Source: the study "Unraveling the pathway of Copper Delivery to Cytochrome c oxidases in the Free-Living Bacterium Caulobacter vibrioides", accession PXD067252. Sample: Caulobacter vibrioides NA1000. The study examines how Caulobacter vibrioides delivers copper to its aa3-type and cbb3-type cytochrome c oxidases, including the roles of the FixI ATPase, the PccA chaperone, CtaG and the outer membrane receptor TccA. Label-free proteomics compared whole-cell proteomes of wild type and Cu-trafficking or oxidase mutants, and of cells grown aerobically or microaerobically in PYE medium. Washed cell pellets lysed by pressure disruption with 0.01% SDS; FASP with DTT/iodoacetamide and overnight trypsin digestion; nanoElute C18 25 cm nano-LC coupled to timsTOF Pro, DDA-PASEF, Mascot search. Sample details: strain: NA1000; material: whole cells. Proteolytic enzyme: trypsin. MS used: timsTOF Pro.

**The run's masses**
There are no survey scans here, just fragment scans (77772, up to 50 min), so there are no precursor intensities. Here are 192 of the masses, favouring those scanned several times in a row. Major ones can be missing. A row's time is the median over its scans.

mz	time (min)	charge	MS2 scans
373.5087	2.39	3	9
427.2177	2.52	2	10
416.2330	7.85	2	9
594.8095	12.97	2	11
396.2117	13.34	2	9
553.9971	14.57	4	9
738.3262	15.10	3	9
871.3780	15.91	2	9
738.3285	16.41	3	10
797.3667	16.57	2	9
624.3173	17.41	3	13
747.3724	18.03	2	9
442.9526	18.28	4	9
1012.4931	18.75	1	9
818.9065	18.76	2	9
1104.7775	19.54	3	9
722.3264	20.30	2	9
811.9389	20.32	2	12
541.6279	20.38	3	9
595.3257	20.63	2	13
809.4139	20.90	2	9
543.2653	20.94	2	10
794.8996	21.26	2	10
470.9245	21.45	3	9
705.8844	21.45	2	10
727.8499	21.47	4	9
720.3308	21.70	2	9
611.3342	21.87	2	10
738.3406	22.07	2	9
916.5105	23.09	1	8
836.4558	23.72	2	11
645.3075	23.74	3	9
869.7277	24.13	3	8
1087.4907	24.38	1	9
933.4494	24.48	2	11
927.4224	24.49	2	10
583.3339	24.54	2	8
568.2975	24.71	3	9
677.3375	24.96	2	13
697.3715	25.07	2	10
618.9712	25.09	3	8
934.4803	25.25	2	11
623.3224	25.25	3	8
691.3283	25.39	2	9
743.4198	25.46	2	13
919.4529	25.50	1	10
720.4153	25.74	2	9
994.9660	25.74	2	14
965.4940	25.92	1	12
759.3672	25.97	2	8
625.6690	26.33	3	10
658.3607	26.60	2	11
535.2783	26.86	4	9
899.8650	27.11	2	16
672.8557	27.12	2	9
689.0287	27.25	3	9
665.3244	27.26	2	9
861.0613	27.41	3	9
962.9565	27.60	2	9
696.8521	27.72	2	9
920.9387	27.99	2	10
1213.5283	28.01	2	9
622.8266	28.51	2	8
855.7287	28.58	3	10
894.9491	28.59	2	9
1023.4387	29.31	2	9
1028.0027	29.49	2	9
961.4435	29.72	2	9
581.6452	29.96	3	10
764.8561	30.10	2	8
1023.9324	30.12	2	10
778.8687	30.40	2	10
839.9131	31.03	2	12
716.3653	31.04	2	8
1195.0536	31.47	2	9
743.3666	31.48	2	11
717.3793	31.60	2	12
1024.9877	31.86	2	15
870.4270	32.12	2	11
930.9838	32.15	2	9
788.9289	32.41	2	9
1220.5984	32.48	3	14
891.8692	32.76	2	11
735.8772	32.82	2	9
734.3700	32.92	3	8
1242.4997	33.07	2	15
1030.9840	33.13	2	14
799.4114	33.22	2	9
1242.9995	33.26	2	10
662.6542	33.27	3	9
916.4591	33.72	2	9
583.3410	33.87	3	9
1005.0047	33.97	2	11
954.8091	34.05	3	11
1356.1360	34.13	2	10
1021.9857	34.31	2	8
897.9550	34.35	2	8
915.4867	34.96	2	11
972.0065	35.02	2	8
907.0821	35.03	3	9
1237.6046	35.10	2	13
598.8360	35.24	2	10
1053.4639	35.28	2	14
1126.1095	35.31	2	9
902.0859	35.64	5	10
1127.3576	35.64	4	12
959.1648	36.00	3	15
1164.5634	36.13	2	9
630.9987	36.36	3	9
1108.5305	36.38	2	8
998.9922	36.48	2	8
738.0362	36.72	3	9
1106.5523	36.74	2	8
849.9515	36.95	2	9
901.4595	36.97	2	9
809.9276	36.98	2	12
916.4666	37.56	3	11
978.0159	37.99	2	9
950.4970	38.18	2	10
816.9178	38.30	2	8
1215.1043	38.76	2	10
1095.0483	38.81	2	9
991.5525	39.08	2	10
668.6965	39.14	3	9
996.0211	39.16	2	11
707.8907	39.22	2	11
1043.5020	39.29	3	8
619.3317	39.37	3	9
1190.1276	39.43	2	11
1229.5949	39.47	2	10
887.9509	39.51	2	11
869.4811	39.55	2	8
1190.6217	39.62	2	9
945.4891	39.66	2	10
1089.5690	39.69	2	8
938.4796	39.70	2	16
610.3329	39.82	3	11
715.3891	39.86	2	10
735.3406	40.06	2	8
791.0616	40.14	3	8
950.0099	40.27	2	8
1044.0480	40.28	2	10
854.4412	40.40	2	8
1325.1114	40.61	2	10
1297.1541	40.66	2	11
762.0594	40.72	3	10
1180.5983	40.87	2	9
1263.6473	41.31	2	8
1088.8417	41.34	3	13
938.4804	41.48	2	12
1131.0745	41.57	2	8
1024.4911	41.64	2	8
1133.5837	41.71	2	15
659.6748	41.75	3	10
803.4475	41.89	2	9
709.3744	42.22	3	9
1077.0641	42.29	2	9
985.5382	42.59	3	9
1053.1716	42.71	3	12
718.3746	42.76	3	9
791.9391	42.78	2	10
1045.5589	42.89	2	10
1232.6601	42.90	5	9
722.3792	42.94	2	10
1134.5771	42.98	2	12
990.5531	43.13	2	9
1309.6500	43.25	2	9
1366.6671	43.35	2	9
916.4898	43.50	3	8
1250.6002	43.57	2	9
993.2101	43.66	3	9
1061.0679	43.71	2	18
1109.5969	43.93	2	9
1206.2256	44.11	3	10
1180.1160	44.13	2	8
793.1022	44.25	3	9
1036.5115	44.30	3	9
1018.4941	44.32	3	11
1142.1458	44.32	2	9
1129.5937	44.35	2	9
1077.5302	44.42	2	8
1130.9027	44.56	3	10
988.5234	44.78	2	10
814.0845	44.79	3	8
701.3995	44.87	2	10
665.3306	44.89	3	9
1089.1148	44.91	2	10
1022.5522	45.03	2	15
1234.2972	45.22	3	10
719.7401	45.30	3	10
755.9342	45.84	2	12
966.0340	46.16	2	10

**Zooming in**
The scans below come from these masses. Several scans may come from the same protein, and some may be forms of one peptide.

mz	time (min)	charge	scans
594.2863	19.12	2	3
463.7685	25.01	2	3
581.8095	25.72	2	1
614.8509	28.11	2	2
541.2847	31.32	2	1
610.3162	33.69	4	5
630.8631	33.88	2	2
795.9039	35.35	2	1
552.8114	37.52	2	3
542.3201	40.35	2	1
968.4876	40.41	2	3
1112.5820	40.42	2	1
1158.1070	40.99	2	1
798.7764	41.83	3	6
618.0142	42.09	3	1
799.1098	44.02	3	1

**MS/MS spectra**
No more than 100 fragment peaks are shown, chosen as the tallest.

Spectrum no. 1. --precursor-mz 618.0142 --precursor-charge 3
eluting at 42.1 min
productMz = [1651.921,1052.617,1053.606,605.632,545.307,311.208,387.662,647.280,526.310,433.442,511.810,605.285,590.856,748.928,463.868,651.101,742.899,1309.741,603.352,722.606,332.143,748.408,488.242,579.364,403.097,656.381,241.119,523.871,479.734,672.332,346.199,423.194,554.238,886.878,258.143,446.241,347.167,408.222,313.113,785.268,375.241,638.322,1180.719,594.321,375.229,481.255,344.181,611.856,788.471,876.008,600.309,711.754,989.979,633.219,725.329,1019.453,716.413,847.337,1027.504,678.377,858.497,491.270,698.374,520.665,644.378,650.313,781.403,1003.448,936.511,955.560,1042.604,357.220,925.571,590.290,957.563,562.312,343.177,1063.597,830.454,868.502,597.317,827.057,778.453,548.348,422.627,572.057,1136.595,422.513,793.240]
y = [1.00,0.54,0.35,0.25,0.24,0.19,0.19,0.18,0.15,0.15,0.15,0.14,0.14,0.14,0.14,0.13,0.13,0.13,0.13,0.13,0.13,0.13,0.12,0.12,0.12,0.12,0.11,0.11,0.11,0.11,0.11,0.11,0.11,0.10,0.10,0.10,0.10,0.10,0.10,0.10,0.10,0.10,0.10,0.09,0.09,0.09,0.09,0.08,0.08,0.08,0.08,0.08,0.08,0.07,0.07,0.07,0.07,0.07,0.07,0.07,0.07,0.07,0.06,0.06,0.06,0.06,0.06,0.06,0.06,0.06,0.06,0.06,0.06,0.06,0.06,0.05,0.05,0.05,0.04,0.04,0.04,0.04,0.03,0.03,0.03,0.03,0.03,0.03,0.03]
Shortlist:
1. TVGVWEKPPAALLDSLR	secure
Assigned peaks:
| m/z | ion |
|---|---|
| 375.23 | y3 |
| 603.35 | y5 |
| 858.50 | y8 |
| 955.56 | y9 |
| 1052.62 | y10 |
| 1180.72 | y11 |
| 590.86 | y11^2 |
| 1309.74 | y12 |
| 748.41 | y13^2 |
| 1651.92 | y15 |
| 876.01 | y16^2 |
| 258.14 | b3 |
| 357.22 | b4 |
| 672.33 | b6 |
| 1136.60 | b11 |
| 830.45 | b16-H2O^2 |
| 343.18 | int GVW |

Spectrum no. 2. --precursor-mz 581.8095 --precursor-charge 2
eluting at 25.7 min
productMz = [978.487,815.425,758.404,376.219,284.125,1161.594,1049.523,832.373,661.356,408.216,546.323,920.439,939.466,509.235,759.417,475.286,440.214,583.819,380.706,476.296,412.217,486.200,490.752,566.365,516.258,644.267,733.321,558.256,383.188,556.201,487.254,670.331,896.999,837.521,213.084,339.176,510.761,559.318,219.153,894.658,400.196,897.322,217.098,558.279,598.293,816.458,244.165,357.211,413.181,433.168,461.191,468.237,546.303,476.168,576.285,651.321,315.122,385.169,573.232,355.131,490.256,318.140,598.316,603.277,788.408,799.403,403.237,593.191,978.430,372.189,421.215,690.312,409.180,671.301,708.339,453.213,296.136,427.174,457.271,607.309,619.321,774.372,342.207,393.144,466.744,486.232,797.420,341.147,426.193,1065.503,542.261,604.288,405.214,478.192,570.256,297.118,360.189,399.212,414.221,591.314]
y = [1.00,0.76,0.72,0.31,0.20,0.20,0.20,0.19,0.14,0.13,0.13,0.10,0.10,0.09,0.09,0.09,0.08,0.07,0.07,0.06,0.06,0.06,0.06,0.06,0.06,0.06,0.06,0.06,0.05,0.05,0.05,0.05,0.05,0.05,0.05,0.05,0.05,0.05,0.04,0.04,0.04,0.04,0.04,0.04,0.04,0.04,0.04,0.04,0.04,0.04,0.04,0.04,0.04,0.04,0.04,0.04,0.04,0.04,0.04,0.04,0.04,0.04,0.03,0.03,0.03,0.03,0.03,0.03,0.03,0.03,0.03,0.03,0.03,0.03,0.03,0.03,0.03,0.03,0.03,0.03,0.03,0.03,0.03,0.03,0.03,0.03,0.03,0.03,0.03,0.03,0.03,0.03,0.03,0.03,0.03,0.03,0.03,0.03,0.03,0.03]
Shortlist: unidentified

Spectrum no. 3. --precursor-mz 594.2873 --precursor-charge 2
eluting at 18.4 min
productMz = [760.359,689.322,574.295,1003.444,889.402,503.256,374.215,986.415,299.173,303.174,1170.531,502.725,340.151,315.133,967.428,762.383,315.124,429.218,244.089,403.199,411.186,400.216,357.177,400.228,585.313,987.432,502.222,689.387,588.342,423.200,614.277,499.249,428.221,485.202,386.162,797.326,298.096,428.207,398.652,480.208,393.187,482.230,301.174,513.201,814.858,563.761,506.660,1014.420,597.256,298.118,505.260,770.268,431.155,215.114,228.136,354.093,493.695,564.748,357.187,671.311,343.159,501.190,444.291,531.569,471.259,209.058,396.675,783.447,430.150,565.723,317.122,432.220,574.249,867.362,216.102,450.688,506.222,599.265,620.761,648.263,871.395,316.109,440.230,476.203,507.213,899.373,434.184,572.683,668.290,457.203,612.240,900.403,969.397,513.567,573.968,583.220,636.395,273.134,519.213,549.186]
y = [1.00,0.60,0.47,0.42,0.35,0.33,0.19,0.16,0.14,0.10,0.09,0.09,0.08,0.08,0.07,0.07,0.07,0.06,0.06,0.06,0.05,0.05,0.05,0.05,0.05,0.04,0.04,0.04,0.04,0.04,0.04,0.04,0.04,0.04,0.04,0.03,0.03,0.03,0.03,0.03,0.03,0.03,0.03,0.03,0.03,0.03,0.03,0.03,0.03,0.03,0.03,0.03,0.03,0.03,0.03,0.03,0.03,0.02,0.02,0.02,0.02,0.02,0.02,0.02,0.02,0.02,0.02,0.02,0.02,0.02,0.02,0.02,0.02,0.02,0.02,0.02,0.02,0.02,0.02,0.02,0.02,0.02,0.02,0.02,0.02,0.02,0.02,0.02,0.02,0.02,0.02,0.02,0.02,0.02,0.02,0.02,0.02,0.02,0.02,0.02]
Shortlist:
1. ALNEADAEAAGR	secure
Assigned peaks:
| m/z | ion |
|---|---|
| 303.17 | y3 |
| 374.22 | y4 |
| 503.26 | y5 |
| 574.30 | y6 |
| 689.32 | y7 |
| 760.36 | y8 |
| 889.40 | y9 |
| 1003.44 | y10 |
| 502.22 | y10^2 |
| 299.17 | b3 |
| 499.25 | b5 |
| 614.28 | b6 |
| 215.11 | y2-NH3 |
| 357.19 | y4-NH3 |
| 671.31 | y7-H2O |
| 871.40 | y9-H2O |
| 986.42 | y10-NH3 |
| 411.19 | b4-NH3 |
| 482.23 | b5-NH3 |
| 597.26 | b6-NH3 |
| 668.29 | b7-NH3 |
| 797.33 | b8-NH3 |
| 471.26 | a5 |
| 228.14 | int LN |
| 343.16 | int AEAA |
| 357.18 | int LNE |

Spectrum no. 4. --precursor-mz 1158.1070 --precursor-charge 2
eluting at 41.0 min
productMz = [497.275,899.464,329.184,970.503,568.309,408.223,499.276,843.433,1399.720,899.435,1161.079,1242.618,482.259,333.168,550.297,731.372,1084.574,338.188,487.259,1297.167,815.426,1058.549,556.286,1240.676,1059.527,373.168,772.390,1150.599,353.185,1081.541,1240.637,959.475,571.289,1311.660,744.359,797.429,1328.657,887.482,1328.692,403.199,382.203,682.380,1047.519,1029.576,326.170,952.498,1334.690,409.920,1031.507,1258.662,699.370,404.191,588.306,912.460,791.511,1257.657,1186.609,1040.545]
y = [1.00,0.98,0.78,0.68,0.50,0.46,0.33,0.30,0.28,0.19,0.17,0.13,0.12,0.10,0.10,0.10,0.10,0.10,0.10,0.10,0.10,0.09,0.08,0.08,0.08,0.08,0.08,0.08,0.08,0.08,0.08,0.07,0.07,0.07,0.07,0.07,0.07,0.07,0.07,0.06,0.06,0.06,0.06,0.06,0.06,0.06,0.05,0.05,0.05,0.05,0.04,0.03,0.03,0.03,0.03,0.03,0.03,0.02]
Shortlist: no reliable match

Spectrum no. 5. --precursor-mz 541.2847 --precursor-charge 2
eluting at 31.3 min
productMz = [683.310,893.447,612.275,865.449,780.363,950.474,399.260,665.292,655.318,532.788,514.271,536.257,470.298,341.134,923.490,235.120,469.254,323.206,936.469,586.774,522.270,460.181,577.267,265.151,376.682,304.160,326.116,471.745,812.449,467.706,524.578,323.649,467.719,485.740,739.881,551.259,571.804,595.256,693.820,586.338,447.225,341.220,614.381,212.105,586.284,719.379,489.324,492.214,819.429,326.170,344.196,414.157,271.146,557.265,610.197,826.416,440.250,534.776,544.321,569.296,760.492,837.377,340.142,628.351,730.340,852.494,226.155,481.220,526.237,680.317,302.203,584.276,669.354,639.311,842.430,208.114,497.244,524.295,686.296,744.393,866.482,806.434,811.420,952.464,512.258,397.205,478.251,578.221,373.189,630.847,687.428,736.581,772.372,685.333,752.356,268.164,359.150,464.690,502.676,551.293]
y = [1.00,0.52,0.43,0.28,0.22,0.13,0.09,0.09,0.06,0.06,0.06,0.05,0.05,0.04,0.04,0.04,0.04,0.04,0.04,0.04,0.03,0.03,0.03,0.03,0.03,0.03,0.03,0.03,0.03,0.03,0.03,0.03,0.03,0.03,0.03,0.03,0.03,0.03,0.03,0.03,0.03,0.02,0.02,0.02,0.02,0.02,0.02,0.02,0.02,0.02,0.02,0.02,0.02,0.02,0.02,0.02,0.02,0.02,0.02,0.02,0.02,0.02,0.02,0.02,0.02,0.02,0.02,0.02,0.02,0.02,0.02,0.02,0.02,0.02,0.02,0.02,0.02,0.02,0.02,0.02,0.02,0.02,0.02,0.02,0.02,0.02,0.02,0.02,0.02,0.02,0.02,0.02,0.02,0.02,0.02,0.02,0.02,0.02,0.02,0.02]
Shortlist:
1. NRPEDAPIGL	secure
Assigned peaks:
| m/z | ion |
|---|---|
| 302.20 | y3 |
| 399.26 | y4 |
| 470.30 | y5 |
| 811.42 | y8 |
| 271.15 | b2 |
| 497.24 | b4 |
| 612.28 | b5 |
| 683.31 | b6 |
| 780.36 | b7 |
| 893.45 | b8 |
| 447.23 | b8^2 |
| 950.47 | b9 |
| 595.26 | b5-NH3 |
| 665.29 | b6-H2O |
| 469.25 | a4 |
| 584.28 | a5 |
| 655.32 | a6 |
| 865.45 | a8 |
| 268.16 | int PIG |
| 397.21 | int DAPI |

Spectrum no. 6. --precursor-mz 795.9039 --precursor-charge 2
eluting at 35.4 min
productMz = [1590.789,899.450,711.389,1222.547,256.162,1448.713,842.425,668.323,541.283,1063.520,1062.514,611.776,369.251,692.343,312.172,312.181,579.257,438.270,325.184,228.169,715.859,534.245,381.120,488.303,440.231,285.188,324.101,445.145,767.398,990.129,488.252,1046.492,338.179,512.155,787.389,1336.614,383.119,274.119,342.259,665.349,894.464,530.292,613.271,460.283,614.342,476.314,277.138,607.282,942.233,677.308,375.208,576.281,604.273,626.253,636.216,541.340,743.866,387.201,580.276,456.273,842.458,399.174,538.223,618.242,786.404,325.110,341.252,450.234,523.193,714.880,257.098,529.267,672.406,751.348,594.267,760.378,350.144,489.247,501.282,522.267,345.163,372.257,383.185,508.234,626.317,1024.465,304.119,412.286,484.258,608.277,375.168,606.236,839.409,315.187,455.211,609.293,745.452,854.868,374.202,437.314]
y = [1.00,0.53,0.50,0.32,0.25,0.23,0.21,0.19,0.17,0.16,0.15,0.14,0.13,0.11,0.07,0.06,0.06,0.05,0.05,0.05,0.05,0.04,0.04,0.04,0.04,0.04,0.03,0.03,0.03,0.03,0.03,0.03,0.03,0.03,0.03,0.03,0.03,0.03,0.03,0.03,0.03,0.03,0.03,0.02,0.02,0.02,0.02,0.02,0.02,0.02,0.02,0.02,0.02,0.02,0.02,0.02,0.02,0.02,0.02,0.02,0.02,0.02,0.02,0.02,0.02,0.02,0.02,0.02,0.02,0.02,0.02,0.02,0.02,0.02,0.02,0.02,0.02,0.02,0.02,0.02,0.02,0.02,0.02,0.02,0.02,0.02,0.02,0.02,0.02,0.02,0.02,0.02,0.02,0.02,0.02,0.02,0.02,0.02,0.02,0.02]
Shortlist:
1. AAILC(cam)YGMGLTQHR	probable
Assigned peaks:
| m/z | ion |
|---|---|
| 312.18 | y2 |
| 440.23 | y3 |
| 541.28 | y4 |
| 711.39 | y6 |
| 842.43 | y7 |
| 899.45 | y8 |
| 450.23 | y8^2 |
| 1062.51 | y9 |
| 1222.55 | y10 |
| 611.78 | y10^2 |
| 668.32 | y11^2 |
| 1448.71 | y12 |
| 760.38 | y13^2 |
| 256.16 | b3 |
| 369.25 | b4 |
| 692.34 | b6 |
| 715.86 | y12-H2O^2 |
| 228.17 | a3 |
| 341.25 | a4 |
| 787.39 | precursor-NH3^2 |
| 1590.79 | precursor |
| 274.12 | int LC(cam) |
| 324.10 | int C(cam)Y |
| 381.12 | int C(cam)YG |
| 1063.52 | y9+i |

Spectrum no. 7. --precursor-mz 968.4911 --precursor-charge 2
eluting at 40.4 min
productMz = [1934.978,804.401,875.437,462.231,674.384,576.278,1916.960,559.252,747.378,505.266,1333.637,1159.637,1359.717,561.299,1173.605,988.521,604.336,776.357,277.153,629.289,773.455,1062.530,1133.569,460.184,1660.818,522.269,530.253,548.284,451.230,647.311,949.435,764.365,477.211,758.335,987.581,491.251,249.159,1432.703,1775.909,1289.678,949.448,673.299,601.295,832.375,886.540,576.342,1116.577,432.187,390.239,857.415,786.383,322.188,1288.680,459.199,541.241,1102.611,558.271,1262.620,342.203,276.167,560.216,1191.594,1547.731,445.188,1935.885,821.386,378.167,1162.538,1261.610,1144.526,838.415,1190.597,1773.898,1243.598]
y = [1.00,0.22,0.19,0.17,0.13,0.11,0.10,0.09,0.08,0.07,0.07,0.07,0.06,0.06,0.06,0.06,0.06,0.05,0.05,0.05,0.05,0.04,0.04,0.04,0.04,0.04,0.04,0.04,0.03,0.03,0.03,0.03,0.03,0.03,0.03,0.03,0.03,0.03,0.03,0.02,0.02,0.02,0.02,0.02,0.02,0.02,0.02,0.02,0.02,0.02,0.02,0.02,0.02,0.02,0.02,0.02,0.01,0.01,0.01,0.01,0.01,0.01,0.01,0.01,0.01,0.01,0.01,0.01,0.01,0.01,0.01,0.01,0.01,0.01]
Shortlist:
1. TGFGNVAEGDTLVLVGETR as its M+1 isotope	probable
Assigned peaks:
| m/z | ion |
|---|---|
| 276.17 | y2 |
| 462.23 | y4 |
| 561.30 | y5 |
| 674.38 | y6 |
| 773.46 | y7 |
| 886.54 | y8 |
| 987.58 | y9 |
| 1102.61 | y10 |
| 1159.64 | y11 |
| 1288.68 | y12 |
| 1359.72 | y13 |
| 477.21 | b5 |
| 576.28 | b6 |
| 647.31 | b7 |
| 776.36 | b8 |
| 1162.54 | b12 |
| 1261.61 | b13 |
| 459.20 | b5-H2O |
| 460.18 | b5-NH3 |
| 558.27 | b6-H2O |
| 559.25 | b6-NH3 |
| 1144.53 | b12-H2O |
| 1243.60 | b13-H2O |
| 548.28 | a6 |
| 1934.98 | precursor |
| 1262.62 | b13+i |
| 1289.68 | y12+i |

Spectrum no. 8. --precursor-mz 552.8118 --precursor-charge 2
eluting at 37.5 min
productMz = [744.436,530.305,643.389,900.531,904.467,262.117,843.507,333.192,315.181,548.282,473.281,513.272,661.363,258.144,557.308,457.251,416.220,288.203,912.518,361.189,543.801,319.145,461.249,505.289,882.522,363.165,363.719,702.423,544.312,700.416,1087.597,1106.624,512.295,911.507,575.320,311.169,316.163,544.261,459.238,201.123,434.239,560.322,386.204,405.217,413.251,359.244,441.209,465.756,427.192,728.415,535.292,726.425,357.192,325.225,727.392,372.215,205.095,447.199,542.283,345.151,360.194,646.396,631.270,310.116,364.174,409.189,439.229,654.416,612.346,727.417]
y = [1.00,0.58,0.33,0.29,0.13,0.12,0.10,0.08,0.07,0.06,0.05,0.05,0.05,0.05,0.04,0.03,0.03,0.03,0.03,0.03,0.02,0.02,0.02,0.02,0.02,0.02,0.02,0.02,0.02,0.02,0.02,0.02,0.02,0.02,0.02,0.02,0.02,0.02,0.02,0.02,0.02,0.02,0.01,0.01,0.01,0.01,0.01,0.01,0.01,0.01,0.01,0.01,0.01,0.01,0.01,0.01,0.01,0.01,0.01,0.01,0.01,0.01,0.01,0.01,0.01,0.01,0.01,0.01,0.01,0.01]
Shortlist:
1. GFGVTLGNALR	secure
Assigned peaks:
| m/z | ion |
|---|---|
| 288.20 | y2 |
| 359.24 | y3 |
| 473.28 | y4 |
| 530.31 | y5 |
| 643.39 | y6 |
| 744.44 | y7 |
| 843.51 | y8 |
| 900.53 | y9 |
| 205.10 | b2 |
| 262.12 | b3 |
| 361.19 | b4 |
| 575.32 | b6 |
| 513.27 | y5-NH3 |
| 726.43 | y7-H2O |
| 727.42 | y7-NH3 |
| 363.72 | y7-H2O^2 |
| 413.25 | y8-H2O^2 |
| 882.52 | y9-H2O |
| 557.31 | b6-H2O |
| 543.80 | precursor-H2O^2 |
| 386.20 | int TLGN |
Probably mixed in: TVGWISQWK (2+), giving b2 201.12, b3 258.14, y2 333.19, y3 461.25, y4 548.28, y5 661.36, y7 904.47

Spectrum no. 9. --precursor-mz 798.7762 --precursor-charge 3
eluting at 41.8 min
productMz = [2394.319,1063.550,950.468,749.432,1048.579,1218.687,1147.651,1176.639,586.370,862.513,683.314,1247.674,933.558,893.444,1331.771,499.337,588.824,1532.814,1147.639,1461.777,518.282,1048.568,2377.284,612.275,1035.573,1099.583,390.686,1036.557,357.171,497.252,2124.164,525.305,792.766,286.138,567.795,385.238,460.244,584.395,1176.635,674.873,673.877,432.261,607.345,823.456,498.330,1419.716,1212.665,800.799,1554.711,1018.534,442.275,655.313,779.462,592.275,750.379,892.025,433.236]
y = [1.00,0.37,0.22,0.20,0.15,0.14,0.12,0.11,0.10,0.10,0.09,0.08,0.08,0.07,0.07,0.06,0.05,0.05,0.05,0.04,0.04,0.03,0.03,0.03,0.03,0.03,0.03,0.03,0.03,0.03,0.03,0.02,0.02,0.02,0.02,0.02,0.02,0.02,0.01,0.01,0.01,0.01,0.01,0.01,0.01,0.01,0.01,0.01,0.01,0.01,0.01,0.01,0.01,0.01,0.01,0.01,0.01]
Against scan 5, the neutral mass is about 1312.75 Da heavier. Recurring here: that scan's b4, b5, b6, b8 and b9. Shifted by that mass: that scan's y8 to 2124.16 (y20 here).
Shortlist:
1. NRPEDAPIGLIAVDALYSPVKR	secure
Assigned peaks:
| m/z | ion |
|---|---|
| 499.34 | y4 |
| 586.37 | y5 |
| 749.43 | y6 |
| 862.51 | y7 |
| 933.56 | y8 |
| 1048.58 | y9 |
| 1147.65 | y10 |
| 1218.69 | y11 |
| 1331.77 | y12 |
| 892.03 | y17^2 |
| 2124.16 | y20 |
| 497.25 | b4 |
| 612.28 | b5 |
| 683.31 | b6 |
| 390.69 | b7^2 |
| 893.44 | b8 |
| 950.47 | b9 |
| 1063.55 | b10 |
| 1176.64 | b11 |
| 588.82 | b11^2 |
| 1247.67 | b12 |
| 673.88 | b13^2 |
| 1461.78 | b14 |
| 1532.81 | b15 |
| 823.46 | b16^2 |
| 655.31 | a6 |
| 792.77 | precursor-H2O^3 |
| 2394.32 | precursor |
| 286.14 | int AVD |

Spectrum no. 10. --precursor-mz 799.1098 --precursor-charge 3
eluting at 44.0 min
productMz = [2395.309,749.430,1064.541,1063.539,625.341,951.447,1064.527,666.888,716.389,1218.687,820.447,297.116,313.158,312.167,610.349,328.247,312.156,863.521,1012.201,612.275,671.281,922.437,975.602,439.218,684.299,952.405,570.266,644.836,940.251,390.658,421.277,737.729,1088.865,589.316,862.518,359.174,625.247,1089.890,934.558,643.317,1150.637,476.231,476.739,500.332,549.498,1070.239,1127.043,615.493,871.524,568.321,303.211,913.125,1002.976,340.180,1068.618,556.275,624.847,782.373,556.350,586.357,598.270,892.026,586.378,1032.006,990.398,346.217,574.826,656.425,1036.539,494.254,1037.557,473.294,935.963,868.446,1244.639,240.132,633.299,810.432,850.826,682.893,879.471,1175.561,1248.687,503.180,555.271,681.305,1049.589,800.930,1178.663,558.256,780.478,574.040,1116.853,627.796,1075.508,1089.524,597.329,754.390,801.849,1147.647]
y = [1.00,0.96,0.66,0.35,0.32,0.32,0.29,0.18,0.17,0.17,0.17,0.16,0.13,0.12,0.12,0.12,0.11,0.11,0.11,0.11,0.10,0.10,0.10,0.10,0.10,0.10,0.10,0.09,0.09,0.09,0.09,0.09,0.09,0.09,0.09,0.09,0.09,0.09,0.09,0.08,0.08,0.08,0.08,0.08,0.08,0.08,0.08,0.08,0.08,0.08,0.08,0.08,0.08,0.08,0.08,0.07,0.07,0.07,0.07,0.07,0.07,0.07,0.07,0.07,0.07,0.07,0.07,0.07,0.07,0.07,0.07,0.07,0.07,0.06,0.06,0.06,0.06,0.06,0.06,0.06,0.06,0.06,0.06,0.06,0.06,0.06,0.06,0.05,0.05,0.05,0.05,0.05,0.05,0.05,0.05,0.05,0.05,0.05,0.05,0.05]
Relative to scan 9, the neutral mass is about 1.00 Da heavier. Shared peaks include that scan's y5, y6, y7, y10, y11 and y17^2. Moved by the same mass, divided by the ion's charge: scan 9's b6 to 684.30, b9 to 951.45, b10 to 1064.54, b11^2 to 589.32.
Shortlist:
1. N(deam)RPEDAPIGLIAVDALYSPVKR	probable
Assigned peaks:
| m/z | ion |
|---|---|
| 303.21 | y2 |
| 586.36 | y5 |
| 749.43 | y6 |
| 862.52 | y7 |
| 1147.65 | y10 |
| 1218.69 | y11 |
| 892.03 | y17^2 |
| 684.30 | b6 |
| 951.45 | b9 |
| 476.23 | b9^2 |
| 1064.54 | b10 |
| 589.32 | b11^2 |
| 1036.54 | a10 |
| 2395.31 | precursor |

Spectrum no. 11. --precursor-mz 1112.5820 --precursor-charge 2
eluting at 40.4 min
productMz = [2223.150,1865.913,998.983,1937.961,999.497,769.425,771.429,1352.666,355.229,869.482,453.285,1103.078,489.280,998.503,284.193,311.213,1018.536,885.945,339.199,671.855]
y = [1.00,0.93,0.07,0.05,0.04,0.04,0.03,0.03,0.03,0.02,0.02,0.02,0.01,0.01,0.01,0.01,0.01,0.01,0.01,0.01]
Shortlist: no reliable match

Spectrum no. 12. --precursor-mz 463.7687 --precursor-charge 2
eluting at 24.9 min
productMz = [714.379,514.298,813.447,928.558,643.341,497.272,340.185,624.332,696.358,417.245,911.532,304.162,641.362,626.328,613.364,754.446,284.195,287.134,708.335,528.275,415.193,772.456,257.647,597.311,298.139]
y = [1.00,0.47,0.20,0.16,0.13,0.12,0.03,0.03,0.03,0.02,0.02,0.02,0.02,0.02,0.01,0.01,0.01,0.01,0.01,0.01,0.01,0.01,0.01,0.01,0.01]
Shortlist:
1. IVAEPLER	secure
Assigned peaks:
| m/z | ion |
|---|---|
| 304.16 | y2 |
| 417.25 | y3 |
| 514.30 | y4 |
| 643.34 | y5 |
| 714.38 | y6 |
| 813.45 | y7 |
| 284.20 | b3 |
| 287.13 | y2-NH3 |
| 497.27 | y4-NH3 |
| 298.14 | int AEP |
| 340.19 | int EPL |

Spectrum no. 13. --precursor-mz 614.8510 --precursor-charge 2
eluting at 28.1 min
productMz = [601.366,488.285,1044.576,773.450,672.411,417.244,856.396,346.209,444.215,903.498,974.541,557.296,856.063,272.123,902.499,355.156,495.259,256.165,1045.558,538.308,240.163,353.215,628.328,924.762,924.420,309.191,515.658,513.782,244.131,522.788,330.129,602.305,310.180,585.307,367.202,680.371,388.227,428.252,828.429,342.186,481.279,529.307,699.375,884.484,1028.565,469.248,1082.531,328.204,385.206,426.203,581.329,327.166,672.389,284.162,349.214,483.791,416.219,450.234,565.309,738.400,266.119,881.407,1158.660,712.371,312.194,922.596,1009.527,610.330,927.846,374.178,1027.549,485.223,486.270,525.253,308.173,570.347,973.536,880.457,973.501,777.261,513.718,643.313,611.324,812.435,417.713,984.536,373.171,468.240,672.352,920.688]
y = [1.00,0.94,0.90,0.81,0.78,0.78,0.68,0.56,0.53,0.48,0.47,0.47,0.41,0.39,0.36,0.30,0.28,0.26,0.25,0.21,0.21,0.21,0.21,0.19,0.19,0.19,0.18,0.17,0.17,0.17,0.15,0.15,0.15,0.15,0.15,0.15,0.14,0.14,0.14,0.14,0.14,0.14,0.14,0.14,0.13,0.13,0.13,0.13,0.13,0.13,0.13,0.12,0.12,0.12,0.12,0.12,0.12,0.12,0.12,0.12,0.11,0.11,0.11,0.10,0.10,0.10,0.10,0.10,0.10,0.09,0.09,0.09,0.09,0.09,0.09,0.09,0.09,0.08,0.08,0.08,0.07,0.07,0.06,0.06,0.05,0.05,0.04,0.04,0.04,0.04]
Shortlist:
1. AIAAETALAAQAK	secure
Assigned peaks:
| m/z | ion |
|---|---|
| 346.21 | y3 |
| 417.24 | y4 |
| 488.29 | y5 |
| 601.37 | y6 |
| 672.41 | y7 |
| 773.45 | y8 |
| 902.50 | y9 |
| 973.54 | y10 |
| 1044.58 | y11 |
| 522.79 | y11^2 |
| 256.17 | b3 |
| 557.30 | b6 |
| 628.33 | b7 |
| 812.44 | b9 |
| 884.48 | y9-H2O |
| 1027.55 | y11-NH3 |
| 513.78 | y11-H2O^2 |
| 309.19 | b4-H2O |
| 610.33 | b7-H2O |
| 272.12 | int AAE |
| 373.17 | int AAET |
| 385.21 | int IAAE |

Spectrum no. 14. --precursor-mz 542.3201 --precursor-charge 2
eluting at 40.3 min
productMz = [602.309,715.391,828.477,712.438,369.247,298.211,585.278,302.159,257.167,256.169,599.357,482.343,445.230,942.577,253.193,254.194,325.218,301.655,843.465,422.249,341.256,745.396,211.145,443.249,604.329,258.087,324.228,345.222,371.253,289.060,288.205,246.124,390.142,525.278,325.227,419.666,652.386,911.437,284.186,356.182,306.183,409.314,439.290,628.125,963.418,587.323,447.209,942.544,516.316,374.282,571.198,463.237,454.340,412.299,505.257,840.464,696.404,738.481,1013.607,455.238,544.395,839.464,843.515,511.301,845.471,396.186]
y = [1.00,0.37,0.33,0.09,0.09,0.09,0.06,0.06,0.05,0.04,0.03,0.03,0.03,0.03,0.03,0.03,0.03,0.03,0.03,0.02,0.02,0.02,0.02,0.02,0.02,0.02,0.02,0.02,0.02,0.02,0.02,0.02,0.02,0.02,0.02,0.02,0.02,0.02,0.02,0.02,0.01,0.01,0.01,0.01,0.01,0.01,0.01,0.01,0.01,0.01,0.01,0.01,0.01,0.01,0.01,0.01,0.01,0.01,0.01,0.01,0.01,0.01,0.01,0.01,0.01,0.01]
Shortlist:
1. AALLLPC(cam)LGR	secure
Assigned peaks:
| m/z | ion |
|---|---|
| 345.22 | y3 |
| 505.26 | y4 |
| 602.31 | y5 |
| 301.66 | y5^2 |
| 715.39 | y6 |
| 828.48 | y7 |
| 256.17 | b3 |
| 369.25 | b4 |
| 482.34 | b5 |
| 585.28 | y5-NH3 |
| 341.26 | a4 |
| 454.34 | a5 |
| 211.15 | int LP |
| 298.21 | int ALL |
| 324.23 | int LLP |

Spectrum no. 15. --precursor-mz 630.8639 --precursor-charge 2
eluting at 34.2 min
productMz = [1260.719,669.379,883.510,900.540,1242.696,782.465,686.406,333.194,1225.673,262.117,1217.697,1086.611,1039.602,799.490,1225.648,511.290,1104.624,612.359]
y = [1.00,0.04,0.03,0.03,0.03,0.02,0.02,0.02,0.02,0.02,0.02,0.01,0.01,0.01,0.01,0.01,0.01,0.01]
Against scan 8, this peptide measures about 156.10 Da heavier. Recurring here: that scan's b3. Moved by the same mass: scan 8's y5 to 686.41 (y6 here), y6 to 799.49 (y7 here), y7 to 900.54 (y8 here).
Shortlist:
1. GFGVTLGNALRR	probable
Assigned peaks:
| m/z | ion |
|---|---|
| 686.41 | y6 |
| 799.49 | y7 |
| 900.54 | y8 |
| 262.12 | b3 |
| 1086.61 | b11 |
| 612.36 | y5-NH3 |
| 669.38 | y6-NH3 |
| 782.47 | y7-NH3 |
| 883.51 | y8-NH3 |
| 1039.60 | y10-NH3 |
| 1260.72 | precursor |

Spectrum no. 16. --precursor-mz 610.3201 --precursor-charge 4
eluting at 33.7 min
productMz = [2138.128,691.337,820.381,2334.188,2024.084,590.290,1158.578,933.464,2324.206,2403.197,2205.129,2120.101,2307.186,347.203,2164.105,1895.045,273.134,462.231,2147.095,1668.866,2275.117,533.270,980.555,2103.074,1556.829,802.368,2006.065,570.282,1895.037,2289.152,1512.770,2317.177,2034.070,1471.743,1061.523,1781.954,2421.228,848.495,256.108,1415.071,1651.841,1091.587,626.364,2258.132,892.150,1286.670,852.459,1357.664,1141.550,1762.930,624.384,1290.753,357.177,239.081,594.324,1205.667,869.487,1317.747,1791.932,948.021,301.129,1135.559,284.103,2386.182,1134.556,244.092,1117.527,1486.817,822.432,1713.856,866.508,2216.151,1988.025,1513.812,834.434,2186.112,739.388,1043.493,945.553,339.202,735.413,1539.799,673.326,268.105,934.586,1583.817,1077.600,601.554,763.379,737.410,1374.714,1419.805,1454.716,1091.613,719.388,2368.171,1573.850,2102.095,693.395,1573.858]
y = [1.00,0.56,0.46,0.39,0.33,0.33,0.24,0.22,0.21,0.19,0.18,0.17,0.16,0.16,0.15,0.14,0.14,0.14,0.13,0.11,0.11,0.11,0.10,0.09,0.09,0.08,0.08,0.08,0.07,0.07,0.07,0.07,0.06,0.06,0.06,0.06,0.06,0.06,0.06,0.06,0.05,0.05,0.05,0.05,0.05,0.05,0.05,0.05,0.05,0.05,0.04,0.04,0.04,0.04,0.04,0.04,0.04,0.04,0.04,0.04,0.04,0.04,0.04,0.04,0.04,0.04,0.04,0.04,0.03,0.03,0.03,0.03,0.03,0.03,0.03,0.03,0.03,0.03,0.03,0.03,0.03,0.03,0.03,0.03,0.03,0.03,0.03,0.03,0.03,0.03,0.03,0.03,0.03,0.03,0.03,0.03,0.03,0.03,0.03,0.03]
Shortlist:
1. NWNELIRPEKPQIETGADATR	secure
Assigned peaks:
| m/z | ion |
|---|---|
| 347.20 | y3 |
| 462.23 | y4 |
| 533.27 | y5 |
| 590.29 | y6 |
| 691.34 | y7 |
| 820.38 | y8 |
| 933.46 | y9 |
| 1061.52 | y10 |
| 1158.58 | y11 |
| 1286.67 | y12 |
| 1512.77 | y14 |
| 1668.87 | y15 |
| 1781.95 | y16 |
| 1895.04 | y17 |
| 948.02 | y17^2 |
| 2024.08 | y18 |
| 2138.13 | y19 |
| 2324.21 | y20 |
| 301.13 | b2 |
| 673.33 | y7-H2O |
| 802.37 | y8-H2O |
| 1141.55 | y11-NH3 |
| 1651.84 | y15-NH3 |
| 2006.07 | y18-H2O |
| 2120.10 | y19-H2O |
| 2307.19 | y20-NH3 |
| 284.10 | b2-NH3 |
| 1135.56 | b9-NH3 |
| 273.13 | a2 |
| 244.09 | int NE |
| 339.20 | int PQI |
| 357.18 | int NEL |
| 693.40 | int PEKPQI |

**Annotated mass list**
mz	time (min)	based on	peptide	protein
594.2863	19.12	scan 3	ALNEADAEAAGR	Fe-S cluster assembly ABC-type transport system, permease and ATPase components (A0A0H3C7S0)
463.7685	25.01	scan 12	IVAEPLER	rpoA
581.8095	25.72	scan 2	unknown	-
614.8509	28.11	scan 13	AIAAETALAAQAK	vanA
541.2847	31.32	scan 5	NRPEDAPIGL	rpoA
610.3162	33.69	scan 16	NWNELIRPEKPQIETGADATR	rpoA
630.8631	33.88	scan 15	GFGVTLGNALRR	rpoA
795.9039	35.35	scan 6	AAILC(cam)YGMGLTQHR	NAD-dependent formate dehydrogenase alpha subunit (A0A0H3C930)
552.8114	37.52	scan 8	GFGVTLGNALR	rpoA
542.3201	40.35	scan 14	AALLLPC(cam)LGR	NAD-dependent formate dehydrogenase alpha subunit (A0A0H3C930)
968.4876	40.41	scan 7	TGFGNVAEGDTLVLVGETR as its M+1 isotope	purL
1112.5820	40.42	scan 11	unknown	-
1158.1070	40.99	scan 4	unknown	-
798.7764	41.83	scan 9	NRPEDAPIGLIAVDALYSPVKR	rpoA
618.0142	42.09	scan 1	TVGVWEKPPAALLDSLR	NAD-dependent formate dehydrogenase alpha subunit (A0A0H3C930)
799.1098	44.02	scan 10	N(deam)RPEDAPIGLIAVDALYSPVKR	rpoA

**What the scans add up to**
- Scans 1, 6 and 14: 3 peptides of NAD-dependent formate dehydrogenase alpha subunit (CCNA_01301, A0A0H3C930). These scans cover residues 359-372, 412-428 and 502-511 of its 762 residues.
- Scans 5, 8, 9, 10, 12, 15 and 16: 6 peptides of DNA-directed RNA polymerase subunit alpha (rpoA, B8H4F8). These scans cover residues 5-25, 29-48 and 160-181 of its 338 residues.